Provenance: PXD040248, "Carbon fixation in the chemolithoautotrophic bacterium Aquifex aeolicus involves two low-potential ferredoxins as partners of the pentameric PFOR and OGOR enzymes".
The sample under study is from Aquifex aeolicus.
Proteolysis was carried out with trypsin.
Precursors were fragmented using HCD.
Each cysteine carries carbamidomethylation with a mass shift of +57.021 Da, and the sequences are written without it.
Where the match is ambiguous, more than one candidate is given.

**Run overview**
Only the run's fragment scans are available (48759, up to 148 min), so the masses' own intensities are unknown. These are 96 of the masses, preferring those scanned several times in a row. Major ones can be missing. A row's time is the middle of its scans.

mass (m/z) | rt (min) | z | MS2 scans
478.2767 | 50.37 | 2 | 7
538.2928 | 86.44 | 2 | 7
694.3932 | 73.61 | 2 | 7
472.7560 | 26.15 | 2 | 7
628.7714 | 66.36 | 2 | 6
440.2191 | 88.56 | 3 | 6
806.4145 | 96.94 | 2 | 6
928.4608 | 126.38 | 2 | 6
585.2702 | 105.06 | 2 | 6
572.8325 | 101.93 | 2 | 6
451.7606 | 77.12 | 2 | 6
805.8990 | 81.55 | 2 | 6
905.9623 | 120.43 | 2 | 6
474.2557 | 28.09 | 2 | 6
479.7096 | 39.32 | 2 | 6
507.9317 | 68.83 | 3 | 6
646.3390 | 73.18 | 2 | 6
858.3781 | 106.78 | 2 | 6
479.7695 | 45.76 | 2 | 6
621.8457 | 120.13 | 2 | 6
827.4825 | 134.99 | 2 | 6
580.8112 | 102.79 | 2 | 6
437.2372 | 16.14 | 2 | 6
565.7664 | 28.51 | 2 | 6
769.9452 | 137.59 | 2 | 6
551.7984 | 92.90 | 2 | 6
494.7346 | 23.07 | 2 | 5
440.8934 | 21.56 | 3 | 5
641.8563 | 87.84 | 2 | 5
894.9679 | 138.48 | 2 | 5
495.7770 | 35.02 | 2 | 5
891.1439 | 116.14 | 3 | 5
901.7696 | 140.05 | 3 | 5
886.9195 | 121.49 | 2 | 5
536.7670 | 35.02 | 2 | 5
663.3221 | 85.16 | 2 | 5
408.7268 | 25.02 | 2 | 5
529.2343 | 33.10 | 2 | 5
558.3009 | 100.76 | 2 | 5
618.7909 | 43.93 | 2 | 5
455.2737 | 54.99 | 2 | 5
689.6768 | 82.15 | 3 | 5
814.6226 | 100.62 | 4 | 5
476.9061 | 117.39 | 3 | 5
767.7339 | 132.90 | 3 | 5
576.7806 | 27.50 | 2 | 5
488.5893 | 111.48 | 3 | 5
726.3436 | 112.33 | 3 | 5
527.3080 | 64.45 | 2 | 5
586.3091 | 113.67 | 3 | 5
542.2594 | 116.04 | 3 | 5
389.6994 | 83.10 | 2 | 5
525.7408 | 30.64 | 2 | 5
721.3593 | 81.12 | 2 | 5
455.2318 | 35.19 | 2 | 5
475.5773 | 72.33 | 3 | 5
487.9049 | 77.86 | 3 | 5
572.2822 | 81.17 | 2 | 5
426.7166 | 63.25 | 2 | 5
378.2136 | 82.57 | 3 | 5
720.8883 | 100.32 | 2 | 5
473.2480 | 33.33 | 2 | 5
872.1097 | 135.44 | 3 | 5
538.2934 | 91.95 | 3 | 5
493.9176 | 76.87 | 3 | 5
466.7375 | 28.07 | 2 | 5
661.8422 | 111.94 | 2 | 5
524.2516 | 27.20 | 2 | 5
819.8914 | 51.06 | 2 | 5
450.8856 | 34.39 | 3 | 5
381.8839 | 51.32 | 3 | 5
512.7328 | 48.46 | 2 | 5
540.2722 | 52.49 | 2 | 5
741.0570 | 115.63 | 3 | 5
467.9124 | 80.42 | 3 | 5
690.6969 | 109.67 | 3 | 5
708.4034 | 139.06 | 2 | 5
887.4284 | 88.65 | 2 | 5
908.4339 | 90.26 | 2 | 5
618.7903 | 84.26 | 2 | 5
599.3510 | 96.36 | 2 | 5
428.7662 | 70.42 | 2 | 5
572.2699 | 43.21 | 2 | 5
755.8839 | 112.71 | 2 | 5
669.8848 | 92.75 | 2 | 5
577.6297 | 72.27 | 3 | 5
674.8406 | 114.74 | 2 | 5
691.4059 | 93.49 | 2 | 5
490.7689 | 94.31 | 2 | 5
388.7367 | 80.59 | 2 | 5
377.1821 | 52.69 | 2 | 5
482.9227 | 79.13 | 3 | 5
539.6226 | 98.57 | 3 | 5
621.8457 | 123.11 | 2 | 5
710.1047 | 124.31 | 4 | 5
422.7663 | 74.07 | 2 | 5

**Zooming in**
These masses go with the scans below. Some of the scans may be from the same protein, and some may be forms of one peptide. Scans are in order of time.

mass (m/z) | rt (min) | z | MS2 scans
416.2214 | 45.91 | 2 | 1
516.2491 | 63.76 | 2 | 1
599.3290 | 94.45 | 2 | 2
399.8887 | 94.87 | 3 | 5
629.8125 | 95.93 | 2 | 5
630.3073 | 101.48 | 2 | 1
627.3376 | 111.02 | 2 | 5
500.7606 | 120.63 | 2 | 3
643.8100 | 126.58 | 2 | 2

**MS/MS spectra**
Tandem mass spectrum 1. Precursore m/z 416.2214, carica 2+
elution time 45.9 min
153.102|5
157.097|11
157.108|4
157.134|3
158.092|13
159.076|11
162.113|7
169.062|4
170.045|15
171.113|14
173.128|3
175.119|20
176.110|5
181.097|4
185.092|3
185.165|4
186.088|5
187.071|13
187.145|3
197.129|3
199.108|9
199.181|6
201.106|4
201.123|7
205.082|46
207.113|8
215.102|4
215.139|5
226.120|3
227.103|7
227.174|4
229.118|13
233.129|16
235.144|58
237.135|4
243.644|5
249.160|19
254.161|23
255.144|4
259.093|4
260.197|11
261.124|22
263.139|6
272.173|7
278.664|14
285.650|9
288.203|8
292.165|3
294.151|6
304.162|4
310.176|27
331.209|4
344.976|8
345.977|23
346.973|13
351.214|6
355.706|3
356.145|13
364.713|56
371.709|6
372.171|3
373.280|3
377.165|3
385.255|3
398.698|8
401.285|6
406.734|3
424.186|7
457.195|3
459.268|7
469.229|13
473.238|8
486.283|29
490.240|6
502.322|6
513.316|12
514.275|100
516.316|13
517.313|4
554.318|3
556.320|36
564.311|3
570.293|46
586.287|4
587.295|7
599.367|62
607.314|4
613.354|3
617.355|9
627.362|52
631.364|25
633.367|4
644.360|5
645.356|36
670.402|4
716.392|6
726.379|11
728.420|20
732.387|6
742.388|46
Matched peaks:
y2 +DA 205.08
b2 +RP 254.16
b3 +P 351.21
b4 +Y 514.28
b5 +I 627.36
b6 +D 742.39
y2-H2O 187.07
b2-NH3 237.14
a4 486.28
a5 599.37
internal PPYID 586.29
Top hit: RPPYIDA
Assignment confidence: highly likely
Protein: Superoxide dismutase [Fe] (sodB, O67470)

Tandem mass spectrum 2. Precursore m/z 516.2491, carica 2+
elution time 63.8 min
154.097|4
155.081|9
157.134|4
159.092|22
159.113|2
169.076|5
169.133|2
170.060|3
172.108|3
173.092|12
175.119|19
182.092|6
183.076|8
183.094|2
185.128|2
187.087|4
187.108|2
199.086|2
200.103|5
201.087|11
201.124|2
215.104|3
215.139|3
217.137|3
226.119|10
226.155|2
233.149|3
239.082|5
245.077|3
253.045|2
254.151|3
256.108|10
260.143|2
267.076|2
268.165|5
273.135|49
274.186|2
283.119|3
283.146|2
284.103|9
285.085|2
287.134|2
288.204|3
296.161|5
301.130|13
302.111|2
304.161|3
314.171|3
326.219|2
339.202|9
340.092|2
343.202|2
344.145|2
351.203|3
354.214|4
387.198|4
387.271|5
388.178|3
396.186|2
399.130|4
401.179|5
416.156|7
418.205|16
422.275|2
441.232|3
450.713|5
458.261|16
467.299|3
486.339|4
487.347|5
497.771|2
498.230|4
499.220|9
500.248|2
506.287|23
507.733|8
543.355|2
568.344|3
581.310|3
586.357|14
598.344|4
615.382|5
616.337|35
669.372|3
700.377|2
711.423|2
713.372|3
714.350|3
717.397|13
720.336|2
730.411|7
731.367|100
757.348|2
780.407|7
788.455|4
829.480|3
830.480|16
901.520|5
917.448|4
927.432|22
Matched peaks:
y1 +R 175.12
y2 +E 304.16
y3 +N 418.21
y5 +VV 616.34
y6 +D 731.37
y7 +W 917.45
b2 +NW 301.13
b3 +D 416.16
y2-NH3 287.13
y3-NH3 401.18
y4-NH3 500.25
y7-NH3++ 450.71
b2-H2O 283.12
b2-NH3 284.10
b3-NH3 399.13
a2 273.14
p-NH3++ 507.73
internal DV-CO 187.11
internal DV 215.10
internal WD 302.11
internal DVV 314.17
imm W 159.09
Top hit: NWDVVNER
Assignment confidence: almost certain
Protein: Superoxide dismutase [Fe] (sodB, O67470)

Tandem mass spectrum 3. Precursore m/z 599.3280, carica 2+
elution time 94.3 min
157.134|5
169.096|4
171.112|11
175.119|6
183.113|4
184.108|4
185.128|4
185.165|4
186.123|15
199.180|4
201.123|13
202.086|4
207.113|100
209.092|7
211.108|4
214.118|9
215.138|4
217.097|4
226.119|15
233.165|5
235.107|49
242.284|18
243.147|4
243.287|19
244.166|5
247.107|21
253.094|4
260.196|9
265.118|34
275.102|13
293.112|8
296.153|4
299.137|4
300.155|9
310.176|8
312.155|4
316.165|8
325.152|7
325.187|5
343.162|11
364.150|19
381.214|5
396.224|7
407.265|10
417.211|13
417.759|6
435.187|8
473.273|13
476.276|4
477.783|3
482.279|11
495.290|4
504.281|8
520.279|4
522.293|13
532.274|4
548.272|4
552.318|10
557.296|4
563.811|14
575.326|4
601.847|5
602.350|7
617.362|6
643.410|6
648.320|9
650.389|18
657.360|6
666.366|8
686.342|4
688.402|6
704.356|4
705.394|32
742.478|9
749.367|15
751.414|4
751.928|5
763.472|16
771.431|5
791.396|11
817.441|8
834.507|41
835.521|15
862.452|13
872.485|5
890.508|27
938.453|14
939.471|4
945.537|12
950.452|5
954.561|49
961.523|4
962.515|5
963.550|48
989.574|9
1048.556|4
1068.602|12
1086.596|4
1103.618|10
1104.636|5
Matched peaks:
y2 +IK 260.20
y3 +F 407.27
y4 +D 522.29
y5 +K 650.39
y6 +L 763.47
y7 +A 834.51
y7++ 417.76
y8 +E 963.55
y8++ 482.28
y9++ +Y 563.81
b2 +AY 235.11
b3 +E 364.15
b4 +A 435.19
b5 +L 548.27
b7 +KD 791.40
b8 +F 938.45
y4-H2O 504.28
y8-H2O 945.54
y8-H2O++ 473.27
b2-H2O 217.10
a2 207.11
a5 520.28
Top hit: AYEALKDFIK
Assignment confidence: almost certain
Protein: Superoxide dismutase [Fe] (sodB, O67470)

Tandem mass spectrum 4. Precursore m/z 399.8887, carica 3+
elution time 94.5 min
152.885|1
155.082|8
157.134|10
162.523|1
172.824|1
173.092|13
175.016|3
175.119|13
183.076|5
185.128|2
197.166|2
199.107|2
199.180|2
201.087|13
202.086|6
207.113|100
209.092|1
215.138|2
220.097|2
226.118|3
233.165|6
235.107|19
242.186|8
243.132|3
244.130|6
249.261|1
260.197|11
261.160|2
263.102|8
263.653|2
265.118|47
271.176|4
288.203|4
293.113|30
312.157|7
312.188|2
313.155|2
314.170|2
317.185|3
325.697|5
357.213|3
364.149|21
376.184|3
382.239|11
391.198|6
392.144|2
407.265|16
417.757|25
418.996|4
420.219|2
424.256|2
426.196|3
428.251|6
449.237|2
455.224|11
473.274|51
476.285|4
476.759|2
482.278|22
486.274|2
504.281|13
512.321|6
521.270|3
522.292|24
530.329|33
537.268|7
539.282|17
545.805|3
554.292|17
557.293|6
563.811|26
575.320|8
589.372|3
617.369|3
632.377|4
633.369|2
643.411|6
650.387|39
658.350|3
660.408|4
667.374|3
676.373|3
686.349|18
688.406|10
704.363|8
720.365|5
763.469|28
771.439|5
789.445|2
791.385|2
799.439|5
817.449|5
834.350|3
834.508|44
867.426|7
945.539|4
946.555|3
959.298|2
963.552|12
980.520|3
Same neutral mass as scan 3, at another charge and at about the same time. The peaks in common include scan 3's y4, y5, y6, y7, y7++, y8, y8++ and y9++.
Matched peaks:
y2 +IK 260.20
y3 +F 407.27
y4 +D 522.29
y5 +K 650.39
y5++ 325.70
y6 +L 763.47
y6++ 382.24
y7 +A 834.51
y7++ 417.76
y8 +E 963.55
y8++ 482.28
y9++ +Y 563.81
b2 +AY 235.11
b3 +E 364.15
b7 791.39
y2-H2O 242.19
y4-H2O 504.28
y5-H2O 632.38
y5-NH3++ 317.19
y8-H2O 945.54
y8-H2O++ 473.27
b6-H2O 658.35
a2 207.11
internal AL-CO 157.13
internal EA-CO 173.09
internal EA-H2O 183.08
internal AL 185.13
internal EA 201.09
internal FI-CO 233.17
internal KD 244.13
internal FI 261.16
internal DF 263.10
internal YE-CO 265.12
internal YE 293.11
internal EAL 314.17
internal LKD 357.21
internal DFI 376.18
internal KDF 391.20
internal ALKD 428.25
Top hit: AYEALKDFIK
Assignment confidence: almost certain
Protein: Superoxide dismutase [Fe] (sodB, O67470)

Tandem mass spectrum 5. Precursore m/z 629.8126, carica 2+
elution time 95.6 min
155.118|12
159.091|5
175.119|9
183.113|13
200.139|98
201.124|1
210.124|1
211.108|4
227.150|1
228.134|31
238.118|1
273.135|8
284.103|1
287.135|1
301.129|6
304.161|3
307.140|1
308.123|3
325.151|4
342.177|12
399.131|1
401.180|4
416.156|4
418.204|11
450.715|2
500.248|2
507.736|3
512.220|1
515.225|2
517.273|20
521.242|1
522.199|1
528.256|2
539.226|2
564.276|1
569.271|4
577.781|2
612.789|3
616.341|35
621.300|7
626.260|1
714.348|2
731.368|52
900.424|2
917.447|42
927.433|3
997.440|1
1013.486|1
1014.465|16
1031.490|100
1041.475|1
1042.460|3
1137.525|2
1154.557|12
Relative to scan 2, this peptide measures about 227.13 Da heavier. Recurring here: that scan's y1, y2, y3, y5, y6 and y7. Shifted by that mass: that scan's b2 to 528.26 (b4 here).
Matched peaks:
y1 +R 175.12
y2 +E 304.16
y3 +N 418.20
y4 +V 517.27
y5 +V 616.34
y6 +D 731.37
y7 +W 917.45
y8 +N 1031.49
b2 +NI 228.13
b3 +N 342.18
b4 +W 528.26
y2-NH3 287.14
y3-NH3 401.18
y4-NH3 500.25
y6-NH3 714.35
y7-NH3 900.42
y7-NH3++ 450.72
y8-H2O 1013.49
y8-NH3 1014.47
y8-NH3++ 507.74
y9-NH3++ 564.28
b2-H2O 210.12
b2-NH3 211.11
b3-NH3 325.15
b5-NH3 626.26
a2 200.14
p-NH3++ 621.30
internal NW-CO 273.14
internal NW 301.13
internal NWD 416.16
internal NWDV 515.23
imm W 159.09
Top hit: NINWDVVNER
Assignment confidence: almost certain
Protein: Superoxide dismutase [Fe] (sodB, O67470)

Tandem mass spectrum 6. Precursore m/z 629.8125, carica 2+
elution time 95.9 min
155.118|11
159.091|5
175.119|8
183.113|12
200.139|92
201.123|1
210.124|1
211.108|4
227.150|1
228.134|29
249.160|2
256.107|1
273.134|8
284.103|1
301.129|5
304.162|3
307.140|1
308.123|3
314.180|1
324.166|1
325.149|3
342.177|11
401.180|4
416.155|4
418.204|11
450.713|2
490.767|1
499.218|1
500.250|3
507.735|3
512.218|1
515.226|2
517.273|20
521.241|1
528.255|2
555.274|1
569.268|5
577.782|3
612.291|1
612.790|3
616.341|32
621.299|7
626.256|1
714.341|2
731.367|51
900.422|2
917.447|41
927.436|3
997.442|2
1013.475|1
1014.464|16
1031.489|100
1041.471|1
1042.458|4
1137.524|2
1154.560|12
The same precursor as scan 5 and at about the same time. Recurring here: scan 5's y1, y2, y3, y4, y5, y6, y7 and y8.
Matched peaks:
y1 +R 175.12
y2 +E 304.16
y3 +N 418.20
y4 +V 517.27
y5 +V 616.34
y6 +D 731.37
y7 +W 917.45
y8 +N 1031.49
b2 +NI 228.13
b3 +N 342.18
b4 +W 528.26
y3-NH3 401.18
y4-NH3 500.25
y6-NH3 714.34
y7-NH3 900.42
y7-NH3++ 450.71
y8-H2O 1013.48
y8-NH3 1014.46
y8-NH3++ 507.74
b2-H2O 210.12
b2-NH3 211.11
b3-H2O 324.17
b3-NH3 325.15
b5-NH3 626.26
a2 200.14
a3 314.18
p-NH3++ 621.30
internal NW-CO 273.13
internal NW 301.13
internal NWD 416.16
internal NWDV 515.23
imm W 159.09
Top hit: NINWDVVNER
Assignment confidence: almost certain
Protein: Superoxide dismutase [Fe] (sodB, O67470)

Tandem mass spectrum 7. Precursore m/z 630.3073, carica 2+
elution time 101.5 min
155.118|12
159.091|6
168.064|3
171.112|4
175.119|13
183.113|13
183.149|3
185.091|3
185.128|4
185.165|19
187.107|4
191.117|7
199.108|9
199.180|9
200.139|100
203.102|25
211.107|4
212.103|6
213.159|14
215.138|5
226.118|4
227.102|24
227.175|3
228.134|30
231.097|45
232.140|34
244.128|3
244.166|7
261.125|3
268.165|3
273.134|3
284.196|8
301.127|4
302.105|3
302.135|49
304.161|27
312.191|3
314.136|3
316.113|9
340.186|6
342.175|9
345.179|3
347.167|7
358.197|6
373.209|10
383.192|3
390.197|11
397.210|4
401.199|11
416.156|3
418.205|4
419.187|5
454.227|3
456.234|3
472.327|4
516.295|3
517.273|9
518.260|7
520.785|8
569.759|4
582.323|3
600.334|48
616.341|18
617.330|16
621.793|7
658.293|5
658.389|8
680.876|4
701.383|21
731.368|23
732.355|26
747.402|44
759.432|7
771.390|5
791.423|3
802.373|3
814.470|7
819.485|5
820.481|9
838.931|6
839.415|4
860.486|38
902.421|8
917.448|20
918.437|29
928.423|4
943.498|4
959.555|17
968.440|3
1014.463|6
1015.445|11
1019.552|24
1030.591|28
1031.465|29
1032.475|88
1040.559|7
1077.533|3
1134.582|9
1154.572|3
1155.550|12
Matched peaks:
y1 +R 175.12
y2 +E 304.16
y3 +N 418.21
y4 +V 517.27
y5 +V 616.34
y6 +D 731.37
y7 +W 917.45
y8 +N[Deamidated] 1032.48
b2 +NI 228.13
y8-H2O 1014.46
y8-NH3 1015.45
b2-NH3 211.11
a2 200.14
p-NH3++ 621.79
imm W 159.09
Top hit: NIN[Deamidated]WDVVNER
Assignment confidence: about even
Alternative assignments: NINWDVVN[Deamidated]ER, about even
Localization is not certain.
Protein: Superoxide dismutase [Fe] (sodB, O67470)

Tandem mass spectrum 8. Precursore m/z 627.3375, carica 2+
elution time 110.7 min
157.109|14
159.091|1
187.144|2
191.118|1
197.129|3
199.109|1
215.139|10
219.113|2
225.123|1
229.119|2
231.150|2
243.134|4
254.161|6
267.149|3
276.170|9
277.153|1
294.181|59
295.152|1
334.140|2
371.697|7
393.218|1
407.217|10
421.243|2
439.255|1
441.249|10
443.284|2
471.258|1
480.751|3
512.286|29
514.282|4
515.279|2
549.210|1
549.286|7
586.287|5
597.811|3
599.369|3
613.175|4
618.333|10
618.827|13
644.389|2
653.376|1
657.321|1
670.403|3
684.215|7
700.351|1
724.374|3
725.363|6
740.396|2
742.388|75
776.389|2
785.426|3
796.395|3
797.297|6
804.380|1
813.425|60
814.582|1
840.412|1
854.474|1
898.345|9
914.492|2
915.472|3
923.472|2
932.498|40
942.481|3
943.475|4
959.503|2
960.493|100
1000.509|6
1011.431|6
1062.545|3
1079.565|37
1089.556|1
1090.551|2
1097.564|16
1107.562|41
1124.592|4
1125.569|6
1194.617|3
Matched peaks:
y2 +FK 294.18
y3 +F 441.25
y4 +A 512.29
y6 +ID 740.40
y8 +PY 1000.51
y9 +P 1097.56
y9++ 549.29
b2 +RP 254.16
b6 742.39
b6++ 371.70
b7 +A 813.43
b7++ 407.22
b8 +F 960.49
b8++ 480.75
b9 +F 1107.56
y2-H2O 276.17
y2-NH3 277.15
y9-H2O 1079.57
b6-H2O 724.37
b6-NH3 725.36
b7-NH3 796.40
b8-H2O 942.48
b8-NH3 943.48
b9-H2O 1089.56
a7 785.43
a8 932.50
p-H2O++ 618.33
p-NH3++ 618.83
internal AF-CO 191.12
internal AF 219.11
internal ID 229.12
internal DAF 334.14
internal PPYI 471.26
internal PPYID 586.29
internal PPYIDA 657.32
Top hit: RPPYIDAFFK
Assignment confidence: almost certain
Protein: Superoxide dismutase [Fe] (sodB, O67470)

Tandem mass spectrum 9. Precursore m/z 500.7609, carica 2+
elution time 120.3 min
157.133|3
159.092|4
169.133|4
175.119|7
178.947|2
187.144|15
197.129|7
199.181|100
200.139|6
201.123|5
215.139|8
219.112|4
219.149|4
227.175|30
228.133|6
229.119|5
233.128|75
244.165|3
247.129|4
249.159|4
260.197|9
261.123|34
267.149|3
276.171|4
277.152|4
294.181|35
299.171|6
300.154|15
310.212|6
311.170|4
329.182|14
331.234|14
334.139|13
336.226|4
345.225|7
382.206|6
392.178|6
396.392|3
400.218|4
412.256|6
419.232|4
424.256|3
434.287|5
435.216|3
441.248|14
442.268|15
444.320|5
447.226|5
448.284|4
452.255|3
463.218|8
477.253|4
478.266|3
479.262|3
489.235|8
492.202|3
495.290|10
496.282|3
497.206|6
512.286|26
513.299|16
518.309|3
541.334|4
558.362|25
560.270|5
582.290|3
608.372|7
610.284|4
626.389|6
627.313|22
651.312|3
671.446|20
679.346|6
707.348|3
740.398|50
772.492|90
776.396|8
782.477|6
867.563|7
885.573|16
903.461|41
Compared with scan 8, the neutral mass is about 253.15 Da lighter. Shared peaks include that scan's y2, y3, y4 and y6. Moved by the same mass: that scan's b6 to 489.24 (b4 here), b7 to 560.27 (b5 here).
Matched peaks:
y2 +FK 294.18
y3 +F 441.25
y4 +A 512.29
y5 +D 627.31
y6 +I 740.40
y7 +Y 903.46
b2 +PY 261.12
b4 +ID 489.24
b5 +A 560.27
y2-H2O 276.17
y2-NH3 277.15
y5-NH3 610.28
a2 233.13
internal IDA 300.15
internal DAF 334.14
internal IDAF 447.23
internal YIDA 463.22
Top hit: PYIDAFFK
Assignment confidence: almost certain
Protein: Superoxide dismutase [Fe] (sodB, O67470)

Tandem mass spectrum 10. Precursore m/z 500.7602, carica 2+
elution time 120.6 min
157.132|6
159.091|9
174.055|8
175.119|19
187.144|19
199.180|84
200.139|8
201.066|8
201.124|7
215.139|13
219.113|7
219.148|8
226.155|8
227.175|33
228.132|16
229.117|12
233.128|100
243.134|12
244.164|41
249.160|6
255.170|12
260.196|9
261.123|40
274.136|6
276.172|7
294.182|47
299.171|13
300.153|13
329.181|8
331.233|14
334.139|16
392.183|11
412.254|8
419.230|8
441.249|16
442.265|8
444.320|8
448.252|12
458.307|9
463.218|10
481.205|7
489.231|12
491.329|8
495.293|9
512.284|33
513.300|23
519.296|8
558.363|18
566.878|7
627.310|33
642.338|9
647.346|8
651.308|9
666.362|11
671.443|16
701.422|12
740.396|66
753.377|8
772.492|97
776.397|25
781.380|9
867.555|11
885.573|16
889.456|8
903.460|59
Same precursor as scan 9 and at about the same time. Shared peaks include scan 9's b2, b4, y2, y3, y4, y5, y6 and y7.
Matched peaks:
y2 +FK 294.18
y3 +F 441.25
y4 +A 512.28
y5 +D 627.31
y6 +I 740.40
y7 +Y 903.46
b2 +PY 261.12
b4 +ID 489.23
y2-H2O 276.17
a2 233.13
internal IDA 300.15
internal DAF 334.14
internal YID 392.18
internal YIDA 463.22
internal DAFF 481.21
Top hit: PYIDAFFK
Assignment confidence: almost certain
Protein: Superoxide dismutase [Fe] (sodB, O67470)

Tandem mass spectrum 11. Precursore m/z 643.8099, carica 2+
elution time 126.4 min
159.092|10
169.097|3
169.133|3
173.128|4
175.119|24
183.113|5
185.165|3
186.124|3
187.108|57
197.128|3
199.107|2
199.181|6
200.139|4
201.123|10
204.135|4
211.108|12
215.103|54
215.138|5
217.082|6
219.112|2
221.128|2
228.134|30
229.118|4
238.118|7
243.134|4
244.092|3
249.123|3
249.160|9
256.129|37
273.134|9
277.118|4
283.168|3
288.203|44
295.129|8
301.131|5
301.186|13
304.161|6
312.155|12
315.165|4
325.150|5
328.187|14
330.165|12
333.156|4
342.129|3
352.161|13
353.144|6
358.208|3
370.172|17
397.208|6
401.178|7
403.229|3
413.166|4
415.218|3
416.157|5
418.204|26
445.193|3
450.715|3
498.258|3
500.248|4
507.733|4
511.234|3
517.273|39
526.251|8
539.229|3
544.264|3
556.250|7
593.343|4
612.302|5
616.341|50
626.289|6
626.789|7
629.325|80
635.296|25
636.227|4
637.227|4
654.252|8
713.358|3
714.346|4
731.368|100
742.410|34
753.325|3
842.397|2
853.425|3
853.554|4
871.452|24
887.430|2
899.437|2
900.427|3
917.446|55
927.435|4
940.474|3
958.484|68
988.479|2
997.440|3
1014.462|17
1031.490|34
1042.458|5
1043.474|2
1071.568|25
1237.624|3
Compared with scan 5, the neutral mass is about 27.99 Da heavier. Recurring here: scan 5's y1, y2, y3, y4, y5, y6, y7 and y8. Shifted by that mass: that scan's b2 to 256.13, b3 to 370.17, b4 to 556.25.
Matched peaks:
y1 +R 175.12
y2 +E 304.16
y3 +N 418.20
y4 +V 517.27
y5 +V 616.34
y6 +D 731.37
y7 +W 917.45
y8 +N 1031.49
b2 +[Formyl]-NI 256.13
b3 +N 370.17
b4 +W 556.25
y3-NH3 401.18
y4-NH3 500.25
y6-H2O 713.36
y6-NH3 714.35
y7-H2O 899.44
y7-NH3 900.43
y7-NH3++ 450.72
y8-NH3 1014.46
y8-NH3++ 507.73
b2-H2O 238.12
b3-H2O 352.16
b3-NH3 353.14
b4-NH3 539.23
b5-NH3 654.25
b6-NH3 753.33
a2 228.13
p-NH3++ 635.30
internal DV-CO 187.11
internal DV 215.10
internal NE 244.09
internal NW-CO 273.13
internal NW 301.13
internal NWD 416.16
imm W 159.09
Top hit: [Formyl]-NINWDVVNER
Assignment confidence: about even
Protein: Superoxide dismutase [Fe] (sodB, O67470), if the peptide is right

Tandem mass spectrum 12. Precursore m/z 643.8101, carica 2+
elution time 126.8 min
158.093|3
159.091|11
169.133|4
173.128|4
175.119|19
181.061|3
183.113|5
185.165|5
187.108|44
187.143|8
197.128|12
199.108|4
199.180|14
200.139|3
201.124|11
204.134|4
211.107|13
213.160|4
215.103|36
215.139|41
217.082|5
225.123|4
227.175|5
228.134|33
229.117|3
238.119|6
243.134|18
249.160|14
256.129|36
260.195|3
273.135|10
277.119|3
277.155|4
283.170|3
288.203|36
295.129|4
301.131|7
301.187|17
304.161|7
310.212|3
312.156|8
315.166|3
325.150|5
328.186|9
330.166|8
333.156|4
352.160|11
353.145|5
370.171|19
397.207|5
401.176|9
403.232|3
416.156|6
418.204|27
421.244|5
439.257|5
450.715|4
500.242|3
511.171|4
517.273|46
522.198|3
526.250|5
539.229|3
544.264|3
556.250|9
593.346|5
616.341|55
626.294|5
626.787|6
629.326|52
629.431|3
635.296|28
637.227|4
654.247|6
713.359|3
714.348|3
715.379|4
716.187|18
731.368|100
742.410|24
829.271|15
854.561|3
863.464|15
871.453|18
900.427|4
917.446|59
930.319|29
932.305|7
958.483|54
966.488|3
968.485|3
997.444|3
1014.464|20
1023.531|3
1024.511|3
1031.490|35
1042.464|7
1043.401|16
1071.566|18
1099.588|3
Against scan 5, the neutral mass is about 28.00 Da heavier. Recurring here: scan 5's y1, y2, y3, y4, y5, y6, y7 and y8. Moved by the same mass: scan 5's b2 to 256.13, b3 to 370.17, b4 to 556.25.
Matched peaks:
y1 +R 175.12
y2 +E 304.16
y3 +N 418.20
y4 +V 517.27
y5 +V 616.34
y6 +D 731.37
y7 +W 917.45
y8 +N 1031.49
b2 +[Formyl]-NI 256.13
b3 +N 370.17
b4 +W 556.25
y1-NH3 158.09
y3-NH3 401.18
y4-NH3 500.24
y6-H2O 713.36
y6-NH3 714.35
y7-NH3 900.43
y7-NH3++ 450.72
y8-NH3 1014.46
b2-H2O 238.12
b3-H2O 352.16
b3-NH3 353.15
b4-NH3 539.23
b5-NH3 654.25
a2 228.13
p-NH3++ 635.30
internal DV-CO 187.11
internal DV 215.10
internal NW-CO 273.14
internal NW 301.13
internal NWD 416.16
imm W 159.09
Top hit: [Formyl]-NINWDVVNER
Assignment confidence: more likely than not
Protein: Superoxide dismutase [Fe] (sodB, O67470), if the peptide is right

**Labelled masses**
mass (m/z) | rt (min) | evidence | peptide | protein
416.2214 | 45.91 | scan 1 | RPPYIDA | sodB
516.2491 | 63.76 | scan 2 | NWDVVNER | sodB
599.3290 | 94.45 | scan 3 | AYEALKDFIK | sodB
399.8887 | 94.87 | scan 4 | AYEALKDFIK | sodB
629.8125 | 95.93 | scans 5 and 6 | NINWDVVNER | sodB
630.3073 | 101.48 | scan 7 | NIN[Deamidated]WDVVNER (site uncertain) | sodB
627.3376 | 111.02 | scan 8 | RPPYIDAFFK | sodB
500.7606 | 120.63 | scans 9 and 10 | PYIDAFFK | sodB
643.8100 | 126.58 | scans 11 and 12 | [Formyl]-NINWDVVNER (uncertain) | sodB, if the peptide is right

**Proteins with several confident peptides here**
- Scans 1, 2, 3, 4, 5, 6, 7, 8, 9 and 10: 6 peptides of Superoxide dismutase [Fe] (sodB, O67470). These scans cover residues 178-197 and 204-213 of its 213 residues. Scans 11 and 12 may belong here too.